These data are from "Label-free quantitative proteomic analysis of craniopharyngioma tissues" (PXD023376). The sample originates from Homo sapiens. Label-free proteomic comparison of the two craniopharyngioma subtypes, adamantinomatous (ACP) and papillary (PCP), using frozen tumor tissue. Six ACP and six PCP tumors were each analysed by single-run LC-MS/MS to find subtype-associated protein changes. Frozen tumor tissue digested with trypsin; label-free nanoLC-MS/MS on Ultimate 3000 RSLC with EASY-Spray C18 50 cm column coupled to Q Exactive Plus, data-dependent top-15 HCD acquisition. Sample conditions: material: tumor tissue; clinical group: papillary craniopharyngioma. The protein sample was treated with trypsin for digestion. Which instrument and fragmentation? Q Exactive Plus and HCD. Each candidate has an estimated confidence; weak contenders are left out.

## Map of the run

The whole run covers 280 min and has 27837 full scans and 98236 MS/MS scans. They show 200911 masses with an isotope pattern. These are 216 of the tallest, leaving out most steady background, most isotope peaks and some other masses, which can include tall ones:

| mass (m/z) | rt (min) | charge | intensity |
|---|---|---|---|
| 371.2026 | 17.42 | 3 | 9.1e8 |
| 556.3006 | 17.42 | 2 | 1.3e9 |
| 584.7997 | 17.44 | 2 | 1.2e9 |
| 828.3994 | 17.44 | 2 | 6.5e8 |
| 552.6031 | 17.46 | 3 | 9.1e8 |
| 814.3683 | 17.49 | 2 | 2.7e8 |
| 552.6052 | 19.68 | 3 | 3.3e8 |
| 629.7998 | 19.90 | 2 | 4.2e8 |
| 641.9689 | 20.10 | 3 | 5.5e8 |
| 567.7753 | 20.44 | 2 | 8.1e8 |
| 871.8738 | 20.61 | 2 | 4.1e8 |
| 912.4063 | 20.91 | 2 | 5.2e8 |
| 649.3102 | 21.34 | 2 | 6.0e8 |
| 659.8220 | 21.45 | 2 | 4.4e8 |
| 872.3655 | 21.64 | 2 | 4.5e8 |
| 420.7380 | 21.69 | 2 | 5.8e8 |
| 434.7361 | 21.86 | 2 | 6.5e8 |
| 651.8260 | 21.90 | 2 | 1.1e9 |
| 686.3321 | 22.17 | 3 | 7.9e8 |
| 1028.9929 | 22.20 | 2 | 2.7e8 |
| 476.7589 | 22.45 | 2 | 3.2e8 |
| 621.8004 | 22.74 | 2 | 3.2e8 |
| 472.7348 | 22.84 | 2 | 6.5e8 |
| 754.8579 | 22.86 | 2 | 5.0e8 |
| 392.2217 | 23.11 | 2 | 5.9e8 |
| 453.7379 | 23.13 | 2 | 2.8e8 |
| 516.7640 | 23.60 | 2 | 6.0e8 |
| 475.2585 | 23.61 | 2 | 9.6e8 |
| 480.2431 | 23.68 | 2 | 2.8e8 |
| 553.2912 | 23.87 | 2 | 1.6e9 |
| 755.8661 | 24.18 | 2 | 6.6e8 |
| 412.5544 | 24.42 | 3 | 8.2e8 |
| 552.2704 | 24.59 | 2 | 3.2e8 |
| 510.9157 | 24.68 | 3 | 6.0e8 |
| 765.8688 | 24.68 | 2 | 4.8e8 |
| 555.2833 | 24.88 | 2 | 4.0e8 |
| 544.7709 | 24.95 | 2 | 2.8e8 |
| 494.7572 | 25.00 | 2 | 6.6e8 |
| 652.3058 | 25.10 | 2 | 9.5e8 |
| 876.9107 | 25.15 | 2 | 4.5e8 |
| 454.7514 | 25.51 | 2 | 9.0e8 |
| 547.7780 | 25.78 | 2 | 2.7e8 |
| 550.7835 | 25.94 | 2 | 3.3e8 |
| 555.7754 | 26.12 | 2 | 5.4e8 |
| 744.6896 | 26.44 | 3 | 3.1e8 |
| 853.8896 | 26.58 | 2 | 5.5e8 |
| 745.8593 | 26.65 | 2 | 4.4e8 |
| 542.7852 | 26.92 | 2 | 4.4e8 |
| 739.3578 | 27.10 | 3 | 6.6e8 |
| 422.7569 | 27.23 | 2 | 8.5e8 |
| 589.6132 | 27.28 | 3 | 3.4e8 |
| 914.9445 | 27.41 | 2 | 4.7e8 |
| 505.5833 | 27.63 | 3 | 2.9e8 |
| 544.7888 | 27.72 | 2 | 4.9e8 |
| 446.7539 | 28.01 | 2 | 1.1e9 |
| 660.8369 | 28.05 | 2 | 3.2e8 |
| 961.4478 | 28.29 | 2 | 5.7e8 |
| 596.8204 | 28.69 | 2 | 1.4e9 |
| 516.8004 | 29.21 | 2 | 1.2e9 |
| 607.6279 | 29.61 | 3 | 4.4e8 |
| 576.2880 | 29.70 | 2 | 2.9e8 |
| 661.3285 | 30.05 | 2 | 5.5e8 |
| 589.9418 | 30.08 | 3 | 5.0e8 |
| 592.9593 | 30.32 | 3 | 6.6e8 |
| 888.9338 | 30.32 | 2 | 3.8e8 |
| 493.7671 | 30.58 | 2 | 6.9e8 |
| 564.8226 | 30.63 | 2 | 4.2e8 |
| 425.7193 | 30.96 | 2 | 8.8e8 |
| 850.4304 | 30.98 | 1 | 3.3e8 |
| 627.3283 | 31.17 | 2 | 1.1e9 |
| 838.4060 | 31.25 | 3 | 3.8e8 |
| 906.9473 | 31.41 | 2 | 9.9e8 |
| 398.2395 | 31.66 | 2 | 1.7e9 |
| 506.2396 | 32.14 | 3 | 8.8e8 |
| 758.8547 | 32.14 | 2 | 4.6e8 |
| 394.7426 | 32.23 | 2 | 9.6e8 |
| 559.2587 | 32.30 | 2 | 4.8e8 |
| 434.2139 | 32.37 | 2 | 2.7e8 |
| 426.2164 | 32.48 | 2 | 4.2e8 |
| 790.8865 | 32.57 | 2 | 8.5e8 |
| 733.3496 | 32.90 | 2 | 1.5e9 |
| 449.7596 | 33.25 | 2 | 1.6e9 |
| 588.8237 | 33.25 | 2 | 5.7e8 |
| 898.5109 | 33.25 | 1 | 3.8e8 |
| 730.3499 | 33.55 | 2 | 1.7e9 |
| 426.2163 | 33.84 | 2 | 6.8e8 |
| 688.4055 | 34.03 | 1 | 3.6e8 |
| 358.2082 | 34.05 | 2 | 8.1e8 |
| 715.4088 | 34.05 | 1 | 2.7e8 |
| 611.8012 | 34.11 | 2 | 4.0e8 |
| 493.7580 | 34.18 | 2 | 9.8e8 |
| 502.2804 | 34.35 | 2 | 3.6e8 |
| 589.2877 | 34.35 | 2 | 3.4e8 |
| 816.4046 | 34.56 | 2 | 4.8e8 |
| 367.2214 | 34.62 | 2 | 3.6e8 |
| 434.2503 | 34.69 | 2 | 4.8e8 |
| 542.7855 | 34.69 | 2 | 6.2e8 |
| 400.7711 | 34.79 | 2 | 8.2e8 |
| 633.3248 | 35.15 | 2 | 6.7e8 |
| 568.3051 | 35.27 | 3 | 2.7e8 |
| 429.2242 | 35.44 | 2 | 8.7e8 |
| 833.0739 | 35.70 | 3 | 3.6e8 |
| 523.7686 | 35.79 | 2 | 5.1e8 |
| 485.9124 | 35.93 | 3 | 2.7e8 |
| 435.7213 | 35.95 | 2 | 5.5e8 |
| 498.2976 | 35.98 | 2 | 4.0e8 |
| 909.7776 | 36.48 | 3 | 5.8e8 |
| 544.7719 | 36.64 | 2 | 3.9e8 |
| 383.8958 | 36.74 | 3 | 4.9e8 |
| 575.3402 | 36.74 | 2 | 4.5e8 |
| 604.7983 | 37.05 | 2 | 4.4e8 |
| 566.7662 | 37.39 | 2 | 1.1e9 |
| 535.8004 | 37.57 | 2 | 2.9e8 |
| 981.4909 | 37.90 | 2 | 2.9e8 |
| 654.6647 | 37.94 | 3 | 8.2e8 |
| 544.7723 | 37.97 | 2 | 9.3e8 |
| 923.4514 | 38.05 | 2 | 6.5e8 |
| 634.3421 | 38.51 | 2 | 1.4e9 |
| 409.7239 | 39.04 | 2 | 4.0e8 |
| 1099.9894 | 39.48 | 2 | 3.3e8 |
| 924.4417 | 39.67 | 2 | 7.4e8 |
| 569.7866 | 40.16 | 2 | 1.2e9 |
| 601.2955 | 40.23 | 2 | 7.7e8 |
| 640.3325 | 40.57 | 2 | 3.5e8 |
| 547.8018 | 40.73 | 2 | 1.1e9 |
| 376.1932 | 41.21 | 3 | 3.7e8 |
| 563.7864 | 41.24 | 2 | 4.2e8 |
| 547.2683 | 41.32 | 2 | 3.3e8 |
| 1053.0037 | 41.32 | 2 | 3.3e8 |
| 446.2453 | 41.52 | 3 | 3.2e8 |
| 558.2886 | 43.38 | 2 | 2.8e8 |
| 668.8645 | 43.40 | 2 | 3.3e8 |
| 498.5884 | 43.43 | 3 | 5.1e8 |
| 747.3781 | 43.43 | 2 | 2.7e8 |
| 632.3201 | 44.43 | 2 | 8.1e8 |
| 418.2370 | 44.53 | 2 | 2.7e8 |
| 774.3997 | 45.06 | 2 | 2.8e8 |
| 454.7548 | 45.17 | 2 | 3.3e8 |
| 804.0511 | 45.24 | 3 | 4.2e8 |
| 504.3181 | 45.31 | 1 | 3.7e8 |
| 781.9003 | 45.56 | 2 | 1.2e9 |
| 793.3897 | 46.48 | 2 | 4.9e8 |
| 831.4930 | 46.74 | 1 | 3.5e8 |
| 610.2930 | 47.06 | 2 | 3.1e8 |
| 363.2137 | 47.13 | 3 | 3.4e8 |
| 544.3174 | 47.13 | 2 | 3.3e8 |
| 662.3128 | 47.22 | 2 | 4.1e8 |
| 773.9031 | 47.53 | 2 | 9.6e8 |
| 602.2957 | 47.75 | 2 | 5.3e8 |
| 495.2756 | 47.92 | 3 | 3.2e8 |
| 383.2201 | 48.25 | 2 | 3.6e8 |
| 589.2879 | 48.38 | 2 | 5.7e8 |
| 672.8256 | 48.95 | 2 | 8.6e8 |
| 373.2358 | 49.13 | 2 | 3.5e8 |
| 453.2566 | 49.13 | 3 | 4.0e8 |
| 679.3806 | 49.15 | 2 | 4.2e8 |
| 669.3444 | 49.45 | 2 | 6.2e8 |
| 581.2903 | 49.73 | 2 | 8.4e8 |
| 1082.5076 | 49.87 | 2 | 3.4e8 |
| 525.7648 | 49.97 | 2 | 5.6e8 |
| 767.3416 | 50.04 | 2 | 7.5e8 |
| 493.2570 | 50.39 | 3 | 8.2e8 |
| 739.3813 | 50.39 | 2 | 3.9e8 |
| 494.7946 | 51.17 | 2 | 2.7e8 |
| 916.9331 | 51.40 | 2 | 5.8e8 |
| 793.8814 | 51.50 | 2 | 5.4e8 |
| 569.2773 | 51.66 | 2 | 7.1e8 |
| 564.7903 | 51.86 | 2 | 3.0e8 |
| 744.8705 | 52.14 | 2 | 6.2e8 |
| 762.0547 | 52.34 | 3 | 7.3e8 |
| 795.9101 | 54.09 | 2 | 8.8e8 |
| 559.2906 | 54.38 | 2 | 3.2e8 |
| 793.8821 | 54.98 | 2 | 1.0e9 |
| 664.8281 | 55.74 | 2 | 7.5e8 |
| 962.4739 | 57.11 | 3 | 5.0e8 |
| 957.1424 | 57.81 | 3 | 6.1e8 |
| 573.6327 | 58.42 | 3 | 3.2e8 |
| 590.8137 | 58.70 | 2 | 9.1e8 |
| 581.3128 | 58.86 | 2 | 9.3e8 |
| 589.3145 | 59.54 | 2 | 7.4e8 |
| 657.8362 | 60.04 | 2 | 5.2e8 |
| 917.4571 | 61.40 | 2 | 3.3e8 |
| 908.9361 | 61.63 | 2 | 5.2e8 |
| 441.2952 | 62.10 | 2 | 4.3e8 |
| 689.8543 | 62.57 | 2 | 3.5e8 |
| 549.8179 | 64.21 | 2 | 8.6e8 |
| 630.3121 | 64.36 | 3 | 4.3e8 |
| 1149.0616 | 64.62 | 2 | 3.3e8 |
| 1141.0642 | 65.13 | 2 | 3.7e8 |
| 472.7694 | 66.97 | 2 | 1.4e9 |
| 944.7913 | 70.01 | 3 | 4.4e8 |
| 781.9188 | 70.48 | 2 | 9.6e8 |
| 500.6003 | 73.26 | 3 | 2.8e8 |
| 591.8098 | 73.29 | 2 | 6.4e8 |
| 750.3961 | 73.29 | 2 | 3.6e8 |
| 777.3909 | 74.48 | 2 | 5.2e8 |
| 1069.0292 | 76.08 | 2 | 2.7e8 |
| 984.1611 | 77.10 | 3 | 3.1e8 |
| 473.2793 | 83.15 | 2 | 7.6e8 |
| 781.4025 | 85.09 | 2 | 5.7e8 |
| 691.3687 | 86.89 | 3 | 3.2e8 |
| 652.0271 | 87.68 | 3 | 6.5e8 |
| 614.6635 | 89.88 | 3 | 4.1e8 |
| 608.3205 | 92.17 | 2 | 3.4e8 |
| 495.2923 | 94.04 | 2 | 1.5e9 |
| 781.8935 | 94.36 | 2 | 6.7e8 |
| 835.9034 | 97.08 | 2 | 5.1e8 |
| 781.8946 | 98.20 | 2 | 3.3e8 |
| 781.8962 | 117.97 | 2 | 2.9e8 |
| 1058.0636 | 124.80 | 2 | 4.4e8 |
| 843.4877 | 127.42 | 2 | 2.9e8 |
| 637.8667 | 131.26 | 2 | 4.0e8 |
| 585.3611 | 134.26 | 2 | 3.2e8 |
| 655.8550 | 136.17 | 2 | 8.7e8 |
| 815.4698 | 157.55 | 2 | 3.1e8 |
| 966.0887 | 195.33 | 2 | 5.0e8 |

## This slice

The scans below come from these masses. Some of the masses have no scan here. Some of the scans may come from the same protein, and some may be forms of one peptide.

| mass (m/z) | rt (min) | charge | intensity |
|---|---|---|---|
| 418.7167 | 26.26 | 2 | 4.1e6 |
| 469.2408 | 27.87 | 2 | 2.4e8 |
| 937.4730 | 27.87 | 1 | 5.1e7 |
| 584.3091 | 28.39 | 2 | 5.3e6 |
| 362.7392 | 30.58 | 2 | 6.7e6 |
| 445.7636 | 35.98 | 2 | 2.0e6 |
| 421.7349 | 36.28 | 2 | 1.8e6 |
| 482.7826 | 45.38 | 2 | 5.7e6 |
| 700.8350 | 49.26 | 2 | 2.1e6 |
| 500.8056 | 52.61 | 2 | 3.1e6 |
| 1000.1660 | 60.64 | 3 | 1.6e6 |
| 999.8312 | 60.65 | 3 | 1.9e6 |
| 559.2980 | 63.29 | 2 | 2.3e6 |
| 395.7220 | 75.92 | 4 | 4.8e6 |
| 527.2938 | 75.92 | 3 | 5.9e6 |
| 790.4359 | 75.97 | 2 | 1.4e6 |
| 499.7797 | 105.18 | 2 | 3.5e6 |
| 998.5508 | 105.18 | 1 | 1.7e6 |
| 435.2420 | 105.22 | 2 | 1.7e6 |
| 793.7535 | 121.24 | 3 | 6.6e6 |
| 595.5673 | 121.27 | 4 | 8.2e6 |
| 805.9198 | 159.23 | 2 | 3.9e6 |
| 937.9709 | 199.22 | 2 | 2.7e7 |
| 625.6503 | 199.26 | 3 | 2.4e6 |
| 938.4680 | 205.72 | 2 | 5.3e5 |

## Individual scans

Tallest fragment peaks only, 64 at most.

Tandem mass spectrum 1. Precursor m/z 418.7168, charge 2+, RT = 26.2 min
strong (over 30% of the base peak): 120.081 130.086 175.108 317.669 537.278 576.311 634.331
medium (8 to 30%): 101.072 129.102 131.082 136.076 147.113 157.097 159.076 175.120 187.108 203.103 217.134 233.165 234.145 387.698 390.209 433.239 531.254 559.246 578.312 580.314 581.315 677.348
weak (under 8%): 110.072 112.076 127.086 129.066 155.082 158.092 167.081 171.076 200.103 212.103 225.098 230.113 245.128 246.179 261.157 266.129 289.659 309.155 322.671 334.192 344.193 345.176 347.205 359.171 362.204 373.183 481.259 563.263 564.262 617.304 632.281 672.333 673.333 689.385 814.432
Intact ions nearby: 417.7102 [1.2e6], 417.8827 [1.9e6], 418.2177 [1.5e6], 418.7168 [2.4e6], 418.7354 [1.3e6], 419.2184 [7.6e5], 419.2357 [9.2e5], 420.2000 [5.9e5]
Fragment annotation: y1 +R 175.120 | y3 +NT 390.209 | y4 +F 537.278 | y5 +P 634.331 | y5++ 317.669 | b2 +TT 203.103 | y1-NH3 158.092 | y3-NH3 373.183 | y5-NH3 617.304 | y5-NH3++ 309.155 | a2 175.108 | int PF-CO 217.134 | int PF 245.128 | int PFN 359.171 | Imm-F 120.081
Ranking: {"TTPFNTR": 0.95}

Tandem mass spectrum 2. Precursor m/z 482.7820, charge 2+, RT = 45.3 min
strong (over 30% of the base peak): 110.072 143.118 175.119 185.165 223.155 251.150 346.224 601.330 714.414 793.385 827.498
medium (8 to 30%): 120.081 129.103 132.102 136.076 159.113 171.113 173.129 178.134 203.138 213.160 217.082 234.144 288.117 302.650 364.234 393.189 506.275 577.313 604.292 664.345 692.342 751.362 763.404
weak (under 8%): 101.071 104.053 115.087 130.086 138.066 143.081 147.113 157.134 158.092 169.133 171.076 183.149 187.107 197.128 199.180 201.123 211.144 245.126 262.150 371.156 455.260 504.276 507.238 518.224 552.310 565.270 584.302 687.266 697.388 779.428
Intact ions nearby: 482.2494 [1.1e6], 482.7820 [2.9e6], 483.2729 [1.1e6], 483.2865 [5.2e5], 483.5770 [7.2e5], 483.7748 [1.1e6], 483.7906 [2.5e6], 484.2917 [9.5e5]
Fragment annotation: y1 +R 175.119 | y4 +LTD 504.276 | y5 +P 601.330 | y6 +L 714.414 | y7 +L 827.498 | b2 +HL 251.150 | b3 +L 364.234 | y1-NH3 158.092 | y5-NH3 584.302 | y6-NH3 697.388 | b3-H2O 346.224 | a2 223.155 | int LP-CO 183.149 | int LP 211.144 | int TD 217.082 | Imm-H 110.072
Ranking: {"HLLPLTDR": 0.99}

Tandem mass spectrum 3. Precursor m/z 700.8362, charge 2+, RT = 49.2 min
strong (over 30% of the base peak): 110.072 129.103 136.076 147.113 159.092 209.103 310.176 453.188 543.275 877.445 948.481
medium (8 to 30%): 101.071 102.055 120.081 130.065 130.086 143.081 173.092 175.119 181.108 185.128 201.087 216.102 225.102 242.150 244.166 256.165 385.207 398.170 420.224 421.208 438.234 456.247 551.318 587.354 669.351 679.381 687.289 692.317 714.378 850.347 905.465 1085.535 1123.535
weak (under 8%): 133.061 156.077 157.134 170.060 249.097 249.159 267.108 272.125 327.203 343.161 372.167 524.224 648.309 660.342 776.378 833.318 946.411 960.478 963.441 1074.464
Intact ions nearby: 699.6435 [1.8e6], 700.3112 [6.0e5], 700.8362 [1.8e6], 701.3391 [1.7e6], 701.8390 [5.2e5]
Fragment annotation: y1 +K 147.113 | y2 +Y 310.176 | y3 +Q 438.234 | y4 +L 551.318 | y5 +Y 714.378 | y6 +Y 877.445 | y7 +A 948.481 | y8 +H 1085.535 | y8++ 543.275 | b3 +WEH 453.188 | b4 +A 524.224 | b5 +Y 687.289 | b6 +Y 850.347 | b7 +L 963.441 | y1-H2O 129.103 | y1-NH3 130.086 | y3-H2O 420.224 | y3-NH3 421.208 | b8-NH3 1074.464 | parent-NH3++ 692.317 | int HA-CO 181.108 | int HA 209.103 | int LQ 242.150 | int EH-H2O 249.097 | int EH 267.108 | int HAY 372.167 | int AYY 398.170 | Imm-Q 101.071 | Imm-E 102.055 | Imm-H 110.072 | Imm-Y 136.076 | Imm-W 159.092
Ranking: {"WEHAYYLQYK": 0.99}

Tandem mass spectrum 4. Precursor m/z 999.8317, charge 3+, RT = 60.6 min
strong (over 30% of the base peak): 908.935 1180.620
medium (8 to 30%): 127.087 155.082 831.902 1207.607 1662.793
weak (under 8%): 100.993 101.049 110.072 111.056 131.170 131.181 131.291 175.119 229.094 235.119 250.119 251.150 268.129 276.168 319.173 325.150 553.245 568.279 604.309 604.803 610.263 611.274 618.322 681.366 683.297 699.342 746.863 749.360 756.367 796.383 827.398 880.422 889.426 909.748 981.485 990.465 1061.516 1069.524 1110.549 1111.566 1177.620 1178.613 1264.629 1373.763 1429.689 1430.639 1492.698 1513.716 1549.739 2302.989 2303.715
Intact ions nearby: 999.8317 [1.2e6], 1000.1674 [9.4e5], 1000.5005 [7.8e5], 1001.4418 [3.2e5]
Fragment annotation: nothing assigned
Ranking: none found

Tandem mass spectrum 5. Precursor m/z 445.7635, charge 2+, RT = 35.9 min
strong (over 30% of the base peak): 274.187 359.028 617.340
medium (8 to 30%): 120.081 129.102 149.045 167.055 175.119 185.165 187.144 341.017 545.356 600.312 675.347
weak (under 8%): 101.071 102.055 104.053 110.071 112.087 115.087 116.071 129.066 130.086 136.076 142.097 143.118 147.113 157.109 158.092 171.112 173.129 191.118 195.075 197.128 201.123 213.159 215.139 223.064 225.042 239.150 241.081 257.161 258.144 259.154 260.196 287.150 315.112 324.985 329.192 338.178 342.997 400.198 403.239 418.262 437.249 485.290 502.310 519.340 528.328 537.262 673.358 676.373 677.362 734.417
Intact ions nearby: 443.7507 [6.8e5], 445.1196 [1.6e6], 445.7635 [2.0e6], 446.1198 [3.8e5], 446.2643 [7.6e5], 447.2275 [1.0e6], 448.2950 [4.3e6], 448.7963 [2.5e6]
Fragment annotation: y1 +R 175.119 | y2 +V 274.187 | y6 734.417 | b3 +RFV 403.239 | b4 +V 502.310 | b5 +D 617.340 | y1-H2O 157.109 | y1-NH3 158.092 | y2-NH3 257.161 | b2-NH3 287.150 | b4-NH3 485.290 | b5-NH3 600.312 | parent-NH3++ 437.249 | Imm-R-NH3 112.087 | Imm-F 120.081
Ranking: {"RFVVDVR": 0.99}

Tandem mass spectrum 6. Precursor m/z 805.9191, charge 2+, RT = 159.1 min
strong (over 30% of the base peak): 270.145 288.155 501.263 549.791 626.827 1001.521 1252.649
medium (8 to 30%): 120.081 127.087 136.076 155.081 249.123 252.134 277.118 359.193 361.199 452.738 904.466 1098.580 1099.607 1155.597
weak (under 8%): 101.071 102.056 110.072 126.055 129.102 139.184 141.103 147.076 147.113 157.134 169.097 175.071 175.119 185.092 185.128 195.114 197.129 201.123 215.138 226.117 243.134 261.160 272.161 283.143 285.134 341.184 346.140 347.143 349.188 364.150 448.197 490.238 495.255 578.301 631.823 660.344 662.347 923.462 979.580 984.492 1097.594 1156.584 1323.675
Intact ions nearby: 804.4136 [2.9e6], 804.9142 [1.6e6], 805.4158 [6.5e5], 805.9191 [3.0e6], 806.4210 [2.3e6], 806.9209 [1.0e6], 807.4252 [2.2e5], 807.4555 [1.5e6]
Fragment annotation: y1 +R 175.119 | y2 +W 361.199 | y3 +E 490.238 | y5 +GL 660.344 | y7 +PF 904.466 | y7++ 452.738 | y8 +P 1001.521 | y8++ 501.263 | y9 +P 1098.580 | y9++ 549.791 | y10 +G 1155.597 | y10++ 578.301 | y11 +P 1252.649 | y11++ 626.827 | y12 +A 1323.675 | y12++ 662.347 | b2 +SS 175.071 | b3 +L 288.155 | b4 +A 359.193 | y8-NH3 984.492 | b3-H2O 270.145 | b4-H2O 341.184 | b6-H2O 495.255 | a2 147.076 | int PG-CO 127.087 | int AP-CO 141.103 | int PG 155.081 | int LA-CO 157.134 | int AP 169.097 | int LA 185.128 | int PP 195.114 | int SL 201.123 | int LE-CO 215.138 | int APG 226.117 | int LE 243.134 | int PGP 252.134 | int SLA 272.161 | int PGPP 349.188 | Imm-E 102.056 | Imm-F 120.081
Ranking: {"SSLAPGPPPFGLEWR": 0.99}

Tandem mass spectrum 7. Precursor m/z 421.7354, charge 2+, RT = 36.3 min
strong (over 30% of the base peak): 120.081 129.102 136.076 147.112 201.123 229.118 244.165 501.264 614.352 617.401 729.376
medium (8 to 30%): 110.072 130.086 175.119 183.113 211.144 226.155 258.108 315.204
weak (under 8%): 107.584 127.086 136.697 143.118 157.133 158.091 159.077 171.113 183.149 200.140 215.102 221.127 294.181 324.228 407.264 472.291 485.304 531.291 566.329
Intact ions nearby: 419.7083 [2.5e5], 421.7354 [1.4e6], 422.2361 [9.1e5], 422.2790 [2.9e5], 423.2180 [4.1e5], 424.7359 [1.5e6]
Fragment annotation: y1 +K 147.112 | y2 +P 244.165 | y4 +QL 485.304 | y5 +E 614.352 | y6 +D 729.376 | b2 +LD 229.118 | y1-H2O 129.102 | y1-NH3 130.086 | y2-H2O 226.155 | a2 201.123 | int LP-CO 183.149 | int LP 211.144 | int EQ 258.108
Ranking: {"LDEQLPK": 0.99}

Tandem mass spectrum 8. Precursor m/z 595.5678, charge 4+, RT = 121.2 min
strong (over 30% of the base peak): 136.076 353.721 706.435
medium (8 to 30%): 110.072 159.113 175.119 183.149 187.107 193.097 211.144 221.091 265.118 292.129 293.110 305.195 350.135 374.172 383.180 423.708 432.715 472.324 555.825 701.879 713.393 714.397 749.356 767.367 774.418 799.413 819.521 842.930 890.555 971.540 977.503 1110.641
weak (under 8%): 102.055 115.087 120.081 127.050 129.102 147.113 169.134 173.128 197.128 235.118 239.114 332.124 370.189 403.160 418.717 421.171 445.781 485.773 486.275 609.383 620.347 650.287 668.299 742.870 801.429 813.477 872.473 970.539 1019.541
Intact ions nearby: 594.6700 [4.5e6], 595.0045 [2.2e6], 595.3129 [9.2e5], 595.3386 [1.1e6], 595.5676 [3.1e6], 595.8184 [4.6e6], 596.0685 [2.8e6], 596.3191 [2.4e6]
Fragment annotation: y1 +R 175.119 | y4 +AIL 472.324 | y5 +H 609.383 | y5++ 305.195 | y6 +P 706.435 | y6++ 353.721 | y7 +L 819.521 | y8 +A 890.555 | y8++ 445.781 | y10 +GY 1110.641 | y10++ 555.825 | y11++ +E 620.347 | y12++ +Y 701.879 | b7 668.299 | b8 +V 767.367 | b9++ +P 432.715 | b10 +I 977.503 | b7-H2O 650.287 | b8-H2O 749.356 | b9-H2O++ 423.708 | int VP-CO 169.134 | int PI-CO 183.149 | int GY-CO 193.097 | int VP 197.128 | int PI 211.144 | int GY 221.091 | int PH 235.118 | int TH 239.114 | int GYA 292.129 | int YEG-H2O 332.124 | int YEG 350.135 | int EGYA 421.171 | Imm-E 102.055 | Imm-H 110.072 | Imm-Y 136.076
Ranking: {"GDGVTHTVPIYEGYALPHAILR": 0.99}

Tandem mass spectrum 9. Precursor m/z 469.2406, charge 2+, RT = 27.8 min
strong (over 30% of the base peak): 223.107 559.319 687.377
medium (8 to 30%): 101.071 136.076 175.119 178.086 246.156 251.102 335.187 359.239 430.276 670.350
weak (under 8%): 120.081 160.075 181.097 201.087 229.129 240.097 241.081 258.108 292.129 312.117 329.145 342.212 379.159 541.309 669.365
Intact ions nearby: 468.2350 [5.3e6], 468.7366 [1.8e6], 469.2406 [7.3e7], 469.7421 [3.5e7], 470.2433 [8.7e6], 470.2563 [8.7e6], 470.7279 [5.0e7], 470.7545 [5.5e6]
Fragment annotation: y1 +R 175.119 | y2 +A 246.156 | y3 +L 359.239 | y4 +A 430.276 | y5 +E 559.319 | b3 +TYN 379.159 | y2-NH3 229.129 | y3-NH3 342.212 | y5-H2O 541.309 | Imm-Y 136.076
Ranking: {"TYNEALAR": 0.99}

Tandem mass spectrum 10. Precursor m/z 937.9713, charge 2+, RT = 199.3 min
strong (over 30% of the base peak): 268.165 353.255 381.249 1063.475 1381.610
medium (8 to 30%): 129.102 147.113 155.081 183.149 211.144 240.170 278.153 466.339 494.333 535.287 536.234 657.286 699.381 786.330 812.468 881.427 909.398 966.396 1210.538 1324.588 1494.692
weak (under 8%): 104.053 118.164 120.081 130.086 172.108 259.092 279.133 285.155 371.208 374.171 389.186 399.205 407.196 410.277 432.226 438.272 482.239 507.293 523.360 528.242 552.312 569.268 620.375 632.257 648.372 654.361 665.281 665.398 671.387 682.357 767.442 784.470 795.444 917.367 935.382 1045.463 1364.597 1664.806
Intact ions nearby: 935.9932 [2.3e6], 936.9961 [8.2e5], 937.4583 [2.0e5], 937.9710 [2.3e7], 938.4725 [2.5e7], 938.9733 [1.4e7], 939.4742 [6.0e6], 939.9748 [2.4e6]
Fragment annotation: y1 +K 147.113 | y2 +M 278.153 | y3 +E 407.196 | y4 +E 536.234 | y5 +E 665.281 | y7 +PF 909.398 | y9 +PG 1063.475 | y10 +F 1210.538 | y11 +N 1324.588 | y12 +G 1381.610 | y13 +L 1494.692 | y15 +GL 1664.806 | y16++ +P 881.427 | b2 +LP 211.144 | b3 +G 268.165 | b4 +L 381.249 | b5 +L 494.333 | b7 +GN 665.398 | b8 +F 812.468 | y1-H2O 129.102 | y1-NH3 130.086 | y3-H2O 389.186 | y9-H2O 1045.463 | b7-NH3 648.372 | b8-NH3 795.444 | a2 183.149 | a3 240.170 | a4 353.255 | a5 466.339 | a8 784.470 | int PG 155.081 | int EE 259.092 | int LGN 285.155 | int PFE 374.171 | int FPGP 399.205 | int LGNF 432.226 | int PGLLG 438.272 | int PGPFE 528.242 | int PGLLGN 552.312 | int PFEEE 632.257 | int PGPFEE 657.286 | Imm-M 104.053 | Imm-F 120.081
Ranking: {"LPGLLGNFPGPFEEEMK": 0.99}

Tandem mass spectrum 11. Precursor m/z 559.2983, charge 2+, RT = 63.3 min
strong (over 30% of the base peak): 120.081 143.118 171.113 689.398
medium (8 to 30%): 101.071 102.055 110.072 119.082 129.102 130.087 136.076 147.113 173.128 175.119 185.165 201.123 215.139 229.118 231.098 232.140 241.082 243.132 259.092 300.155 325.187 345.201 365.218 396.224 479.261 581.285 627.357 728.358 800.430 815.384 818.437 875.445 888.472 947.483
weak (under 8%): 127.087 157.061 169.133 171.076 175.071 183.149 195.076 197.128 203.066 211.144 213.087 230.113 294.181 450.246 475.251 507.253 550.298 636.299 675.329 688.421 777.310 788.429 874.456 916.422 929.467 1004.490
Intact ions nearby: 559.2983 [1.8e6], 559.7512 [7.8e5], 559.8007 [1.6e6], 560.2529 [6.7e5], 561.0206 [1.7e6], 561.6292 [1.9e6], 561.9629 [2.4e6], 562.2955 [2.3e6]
Fragment annotation: y1 +K 147.113 | y2 +F 294.181 | y3 +A 365.218 | y4 +N 479.261 | y6 +PL 689.398 | y6++ 345.201 | y7 +E 818.437 | y8 +E 947.483 | b2 +AV 171.113 | b3 +E 300.155 | y1-H2O 129.102 | y1-NH3 130.087 | y7-H2O 800.430 | y8-H2O 929.467 | a2 143.118 | parent-H2O++ 550.298 | int PL-CO 183.149 | int VE-CO 201.123 | int PL 211.144 | int VE 229.118 | int EE-CO 231.098 | int EE-H2O 241.082 | int EE 259.092 | int PLN 325.187 | int PLNA 396.224 | Imm-E 102.055 | Imm-F 120.081
Ranking: {"AVEEPLNAFK": 0.99}

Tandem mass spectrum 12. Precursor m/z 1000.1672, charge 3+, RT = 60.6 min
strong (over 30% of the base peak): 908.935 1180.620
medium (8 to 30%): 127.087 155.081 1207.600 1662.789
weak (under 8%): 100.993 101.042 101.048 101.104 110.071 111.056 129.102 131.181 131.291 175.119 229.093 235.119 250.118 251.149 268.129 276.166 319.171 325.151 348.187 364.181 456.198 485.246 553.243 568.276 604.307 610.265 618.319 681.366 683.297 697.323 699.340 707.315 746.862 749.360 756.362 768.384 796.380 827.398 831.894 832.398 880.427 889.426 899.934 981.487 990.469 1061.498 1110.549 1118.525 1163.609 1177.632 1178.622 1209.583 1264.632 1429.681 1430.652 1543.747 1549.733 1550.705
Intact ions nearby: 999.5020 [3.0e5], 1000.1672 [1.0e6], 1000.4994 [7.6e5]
Fragment annotation: nothing assigned
Ranking: not identified

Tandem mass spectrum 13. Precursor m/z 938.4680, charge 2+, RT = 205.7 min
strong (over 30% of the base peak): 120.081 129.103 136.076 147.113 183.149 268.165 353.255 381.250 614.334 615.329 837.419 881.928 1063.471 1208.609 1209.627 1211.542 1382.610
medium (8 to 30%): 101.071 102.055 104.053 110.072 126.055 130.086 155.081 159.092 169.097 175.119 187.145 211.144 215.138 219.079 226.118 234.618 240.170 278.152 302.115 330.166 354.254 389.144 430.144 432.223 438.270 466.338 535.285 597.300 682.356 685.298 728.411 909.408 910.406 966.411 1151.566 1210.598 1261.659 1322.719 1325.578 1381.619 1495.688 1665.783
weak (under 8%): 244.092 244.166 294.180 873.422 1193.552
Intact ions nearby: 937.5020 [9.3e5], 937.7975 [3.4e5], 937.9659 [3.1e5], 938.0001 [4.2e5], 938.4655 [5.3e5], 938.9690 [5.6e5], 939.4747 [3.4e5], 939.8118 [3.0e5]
Compared with scan 10, the neutral mass is about 0.99 Da heavier. Shared peaks include scan 10's b2, b3, b4, y1, y2, y7 and y9. Shifted by that mass, divided by the ion's charge: scan 10's y11 to 1325.578, y12 to 1382.610, y13 to 1495.688, y15 to 1665.783, y16++ to 881.928.
Fragment annotation: y1 +K 147.113 | y2 +M 278.152 | y7 909.408 | y8 +G 966.411 | y9 +P 1063.471 | y11 +N[Deamidated]F 1325.578 | y12 +G 1382.610 | y13 +L 1495.688 | y15 +GL 1665.783 | y16++ +P 881.928 | b2 +LP 211.144 | b3 +G 268.165 | b4 +L 381.250 | y1-H2O 129.103 | y1-NH3 130.086 | y16-NH3++ 873.422 | a2 183.149 | a3 240.170 | a4 353.255 | int PG 155.081 | int PGLLG 438.270 | Imm-E 102.055 | Imm-M 104.053 | Imm-F 120.081 | y7 isotope 910.406
Ranking: {"LPGLLGN[Deamidated]FPGPFEEEMK": 0.70, "something unlisted": 0.30}

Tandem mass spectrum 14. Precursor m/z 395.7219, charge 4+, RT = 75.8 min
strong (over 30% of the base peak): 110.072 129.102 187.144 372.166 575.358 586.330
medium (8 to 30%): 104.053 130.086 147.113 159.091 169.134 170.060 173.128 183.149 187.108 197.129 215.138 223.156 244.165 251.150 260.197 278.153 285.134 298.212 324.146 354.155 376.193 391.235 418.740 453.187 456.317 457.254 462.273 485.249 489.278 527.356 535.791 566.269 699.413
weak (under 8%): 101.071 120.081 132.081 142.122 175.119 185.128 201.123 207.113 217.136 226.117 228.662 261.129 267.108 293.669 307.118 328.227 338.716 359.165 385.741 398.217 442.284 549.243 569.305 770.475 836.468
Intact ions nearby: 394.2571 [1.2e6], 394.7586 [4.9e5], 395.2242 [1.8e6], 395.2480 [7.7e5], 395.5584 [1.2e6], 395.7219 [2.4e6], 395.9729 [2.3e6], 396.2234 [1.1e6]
Fragment annotation: y1 +K 147.113 | y2 +L 260.197 | y4 +PV 456.317 | y4++ 228.662 | y5 +A 527.356 | y6++ +K 328.227 | y7 +D 770.475 | y7++ 385.741 | y8++ +L 442.284 | b2 +WH 324.146 | b3 +E 453.187 | b4 +L 566.269 | y1-H2O 129.102 | y1-NH3 130.086 | Imm-M 104.053 | Imm-H 110.072 | Imm-W 159.091
Ranking: {"WHELMLDKAPVLK": 0.99}

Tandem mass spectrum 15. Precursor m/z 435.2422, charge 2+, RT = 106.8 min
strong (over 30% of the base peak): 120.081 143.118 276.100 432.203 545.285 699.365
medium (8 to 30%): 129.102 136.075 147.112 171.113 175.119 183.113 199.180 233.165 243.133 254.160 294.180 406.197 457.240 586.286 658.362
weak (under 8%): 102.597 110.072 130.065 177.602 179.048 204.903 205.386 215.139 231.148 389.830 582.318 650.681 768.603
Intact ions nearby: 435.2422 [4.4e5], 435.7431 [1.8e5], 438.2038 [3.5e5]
Fragment annotation: y1 +K 147.112 | y2 +F 294.180 | y3 +Y 457.240 | y4 +E 586.286 | y5 +L 699.365 | b2 +GL 171.113 | y1-H2O 129.102 | a2 143.118 | int LE-CO 215.139 | int LE 243.133 | int LEY 406.197 | Imm-F 120.081 | Imm-Y 136.075
Ranking: {"GLLEYFK": 0.99}

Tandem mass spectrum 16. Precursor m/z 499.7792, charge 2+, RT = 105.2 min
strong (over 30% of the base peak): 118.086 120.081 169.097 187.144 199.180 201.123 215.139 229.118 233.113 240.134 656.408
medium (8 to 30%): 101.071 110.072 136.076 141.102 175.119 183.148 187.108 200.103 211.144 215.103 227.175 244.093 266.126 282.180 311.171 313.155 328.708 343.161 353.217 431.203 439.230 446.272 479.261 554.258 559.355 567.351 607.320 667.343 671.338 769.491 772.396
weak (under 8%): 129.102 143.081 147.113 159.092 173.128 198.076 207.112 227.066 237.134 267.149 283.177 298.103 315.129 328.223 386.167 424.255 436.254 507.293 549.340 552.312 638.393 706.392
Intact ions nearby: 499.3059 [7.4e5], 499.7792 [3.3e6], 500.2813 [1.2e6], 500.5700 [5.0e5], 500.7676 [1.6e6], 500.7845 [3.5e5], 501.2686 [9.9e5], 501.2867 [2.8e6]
Fragment annotation: y1 +V 118.086 | y2 +D 233.113 | y7 671.338 | b2 +TI 215.139 | b3 +L 328.223 | b6 +PAA 567.351 | b7 +A 638.393 | y2-H2O 215.103 | y3-H2O 343.161 | b6-H2O 549.340 | a2 187.144 | int PAA 240.134 | int LPA 282.180 | int PAAA 311.171 | int AQD 315.129 | int LPAA 353.217 | int AAQD 386.167 | int PAAAQ 439.230 | int PAAAQD 554.258 | Imm-Q 101.071
Ranking: {"TILPAAAQDV": 0.99}

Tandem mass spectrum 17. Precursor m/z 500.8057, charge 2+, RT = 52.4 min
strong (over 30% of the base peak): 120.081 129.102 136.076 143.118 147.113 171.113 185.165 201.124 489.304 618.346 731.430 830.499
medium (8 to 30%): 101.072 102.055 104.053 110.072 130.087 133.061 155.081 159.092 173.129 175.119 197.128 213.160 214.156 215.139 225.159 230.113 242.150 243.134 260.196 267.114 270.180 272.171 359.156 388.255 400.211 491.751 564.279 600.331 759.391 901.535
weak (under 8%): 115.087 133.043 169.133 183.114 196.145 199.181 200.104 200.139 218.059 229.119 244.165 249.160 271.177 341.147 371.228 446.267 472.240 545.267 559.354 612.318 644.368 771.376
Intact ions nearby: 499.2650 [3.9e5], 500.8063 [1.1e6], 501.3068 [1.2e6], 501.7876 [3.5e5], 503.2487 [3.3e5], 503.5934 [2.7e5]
Fragment annotation: y1 +K 147.113 | y2 +L 260.196 | y3 +Q 388.255 | y4 +T 489.304 | y5 +E 618.346 | y6 +L 731.430 | y7 +V 830.499 | y8 +A 901.535 | b2 +VA 171.113 | b3 +V 270.180 | y1-H2O 129.102 | y1-NH3 130.087 | y3-NH3 371.228 | y5-H2O 600.331 | a2 143.118 | int VL-CO 185.165 | int VL 213.160 | int QL-CO 214.156 | int LE-CO 215.139 | int TQ 230.113 | int QL 242.150 | int LE 243.134 | int ETQ-H2O 341.147 | int ETQ 359.156 | int LETQ 472.240 | Imm-Q 101.072 | Imm-E 102.055
Ranking: {"VAVLETQLK": 0.99}

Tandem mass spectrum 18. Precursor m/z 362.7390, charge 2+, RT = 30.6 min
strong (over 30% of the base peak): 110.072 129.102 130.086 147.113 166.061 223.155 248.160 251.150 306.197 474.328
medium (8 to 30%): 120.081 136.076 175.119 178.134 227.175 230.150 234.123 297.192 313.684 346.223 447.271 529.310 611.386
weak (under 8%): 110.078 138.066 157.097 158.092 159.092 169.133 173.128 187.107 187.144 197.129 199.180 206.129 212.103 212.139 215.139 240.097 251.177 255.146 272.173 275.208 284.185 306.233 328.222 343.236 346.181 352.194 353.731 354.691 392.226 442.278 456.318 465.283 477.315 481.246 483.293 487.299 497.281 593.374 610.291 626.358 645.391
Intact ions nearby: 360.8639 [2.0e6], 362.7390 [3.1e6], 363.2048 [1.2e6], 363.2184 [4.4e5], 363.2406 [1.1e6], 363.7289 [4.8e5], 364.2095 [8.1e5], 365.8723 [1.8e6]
Fragment annotation: nothing assigned
Ranking: no peptide assigned

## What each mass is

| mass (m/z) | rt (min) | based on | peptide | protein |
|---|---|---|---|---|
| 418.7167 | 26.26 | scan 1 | TTPFNTR | HLA-DMB |
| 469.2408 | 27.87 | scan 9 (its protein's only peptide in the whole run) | TYNEALAR | UNC13D (rests on one peptide) |
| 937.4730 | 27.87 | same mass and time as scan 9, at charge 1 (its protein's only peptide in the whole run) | TYNEALAR | UNC13D (rests on one peptide) |
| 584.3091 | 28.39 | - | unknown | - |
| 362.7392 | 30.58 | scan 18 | unknown | - |
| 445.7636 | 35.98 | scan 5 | RFVVDVR | TCIRG1 |
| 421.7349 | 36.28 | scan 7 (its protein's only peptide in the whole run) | LDEQLPK | ZNF451 (rests on one peptide) |
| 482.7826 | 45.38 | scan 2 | HLLPLTDR | ITGB5 |
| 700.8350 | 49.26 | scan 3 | WEHAYYLQYK | SOD2 |
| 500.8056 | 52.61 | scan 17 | VAVLETQLK | KANK2 |
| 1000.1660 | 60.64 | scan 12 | unknown | - |
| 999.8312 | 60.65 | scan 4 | unknown | - |
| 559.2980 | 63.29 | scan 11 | AVEEPLNAFK | CD47 |
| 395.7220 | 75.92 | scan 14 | WHELMLDKAPVLK | ASAH1 |
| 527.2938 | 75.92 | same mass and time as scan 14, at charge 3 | WHELMLDKAPVLK | ASAH1 |
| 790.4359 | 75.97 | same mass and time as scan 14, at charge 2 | WHELMLDKAPVLK | ASAH1 |
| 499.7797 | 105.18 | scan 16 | TILPAAAQDV | RPN1 |
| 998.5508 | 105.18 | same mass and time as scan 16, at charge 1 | TILPAAAQDV | RPN1 |
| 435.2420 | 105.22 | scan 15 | GLLEYFK | ATL3 |
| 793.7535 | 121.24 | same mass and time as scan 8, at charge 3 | GDGVTHTVPIYEGYALPHAILR | ACTB (or a close relative) |
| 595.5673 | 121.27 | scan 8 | GDGVTHTVPIYEGYALPHAILR | ACTB (or a close relative) |
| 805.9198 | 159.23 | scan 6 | SSLAPGPPPFGLEWR | TAPBP |
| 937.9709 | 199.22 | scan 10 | LPGLLGNFPGPFEEEMK | ASAH1 |
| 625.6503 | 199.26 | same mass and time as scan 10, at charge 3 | LPGLLGNFPGPFEEEMK | ASAH1 |
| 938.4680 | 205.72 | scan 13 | LPGLLGN[Deamidated]FPGPFEEEMK (uncertain) | ASAH1, if the peptide is right |

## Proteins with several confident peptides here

- Scans 10 and 14: 2 peptides of Acid ceramidase (ASAH1, Q13510). These scans cover residues 62-74 and 101-117 of its 395 residues. Scan 13 may belong here too.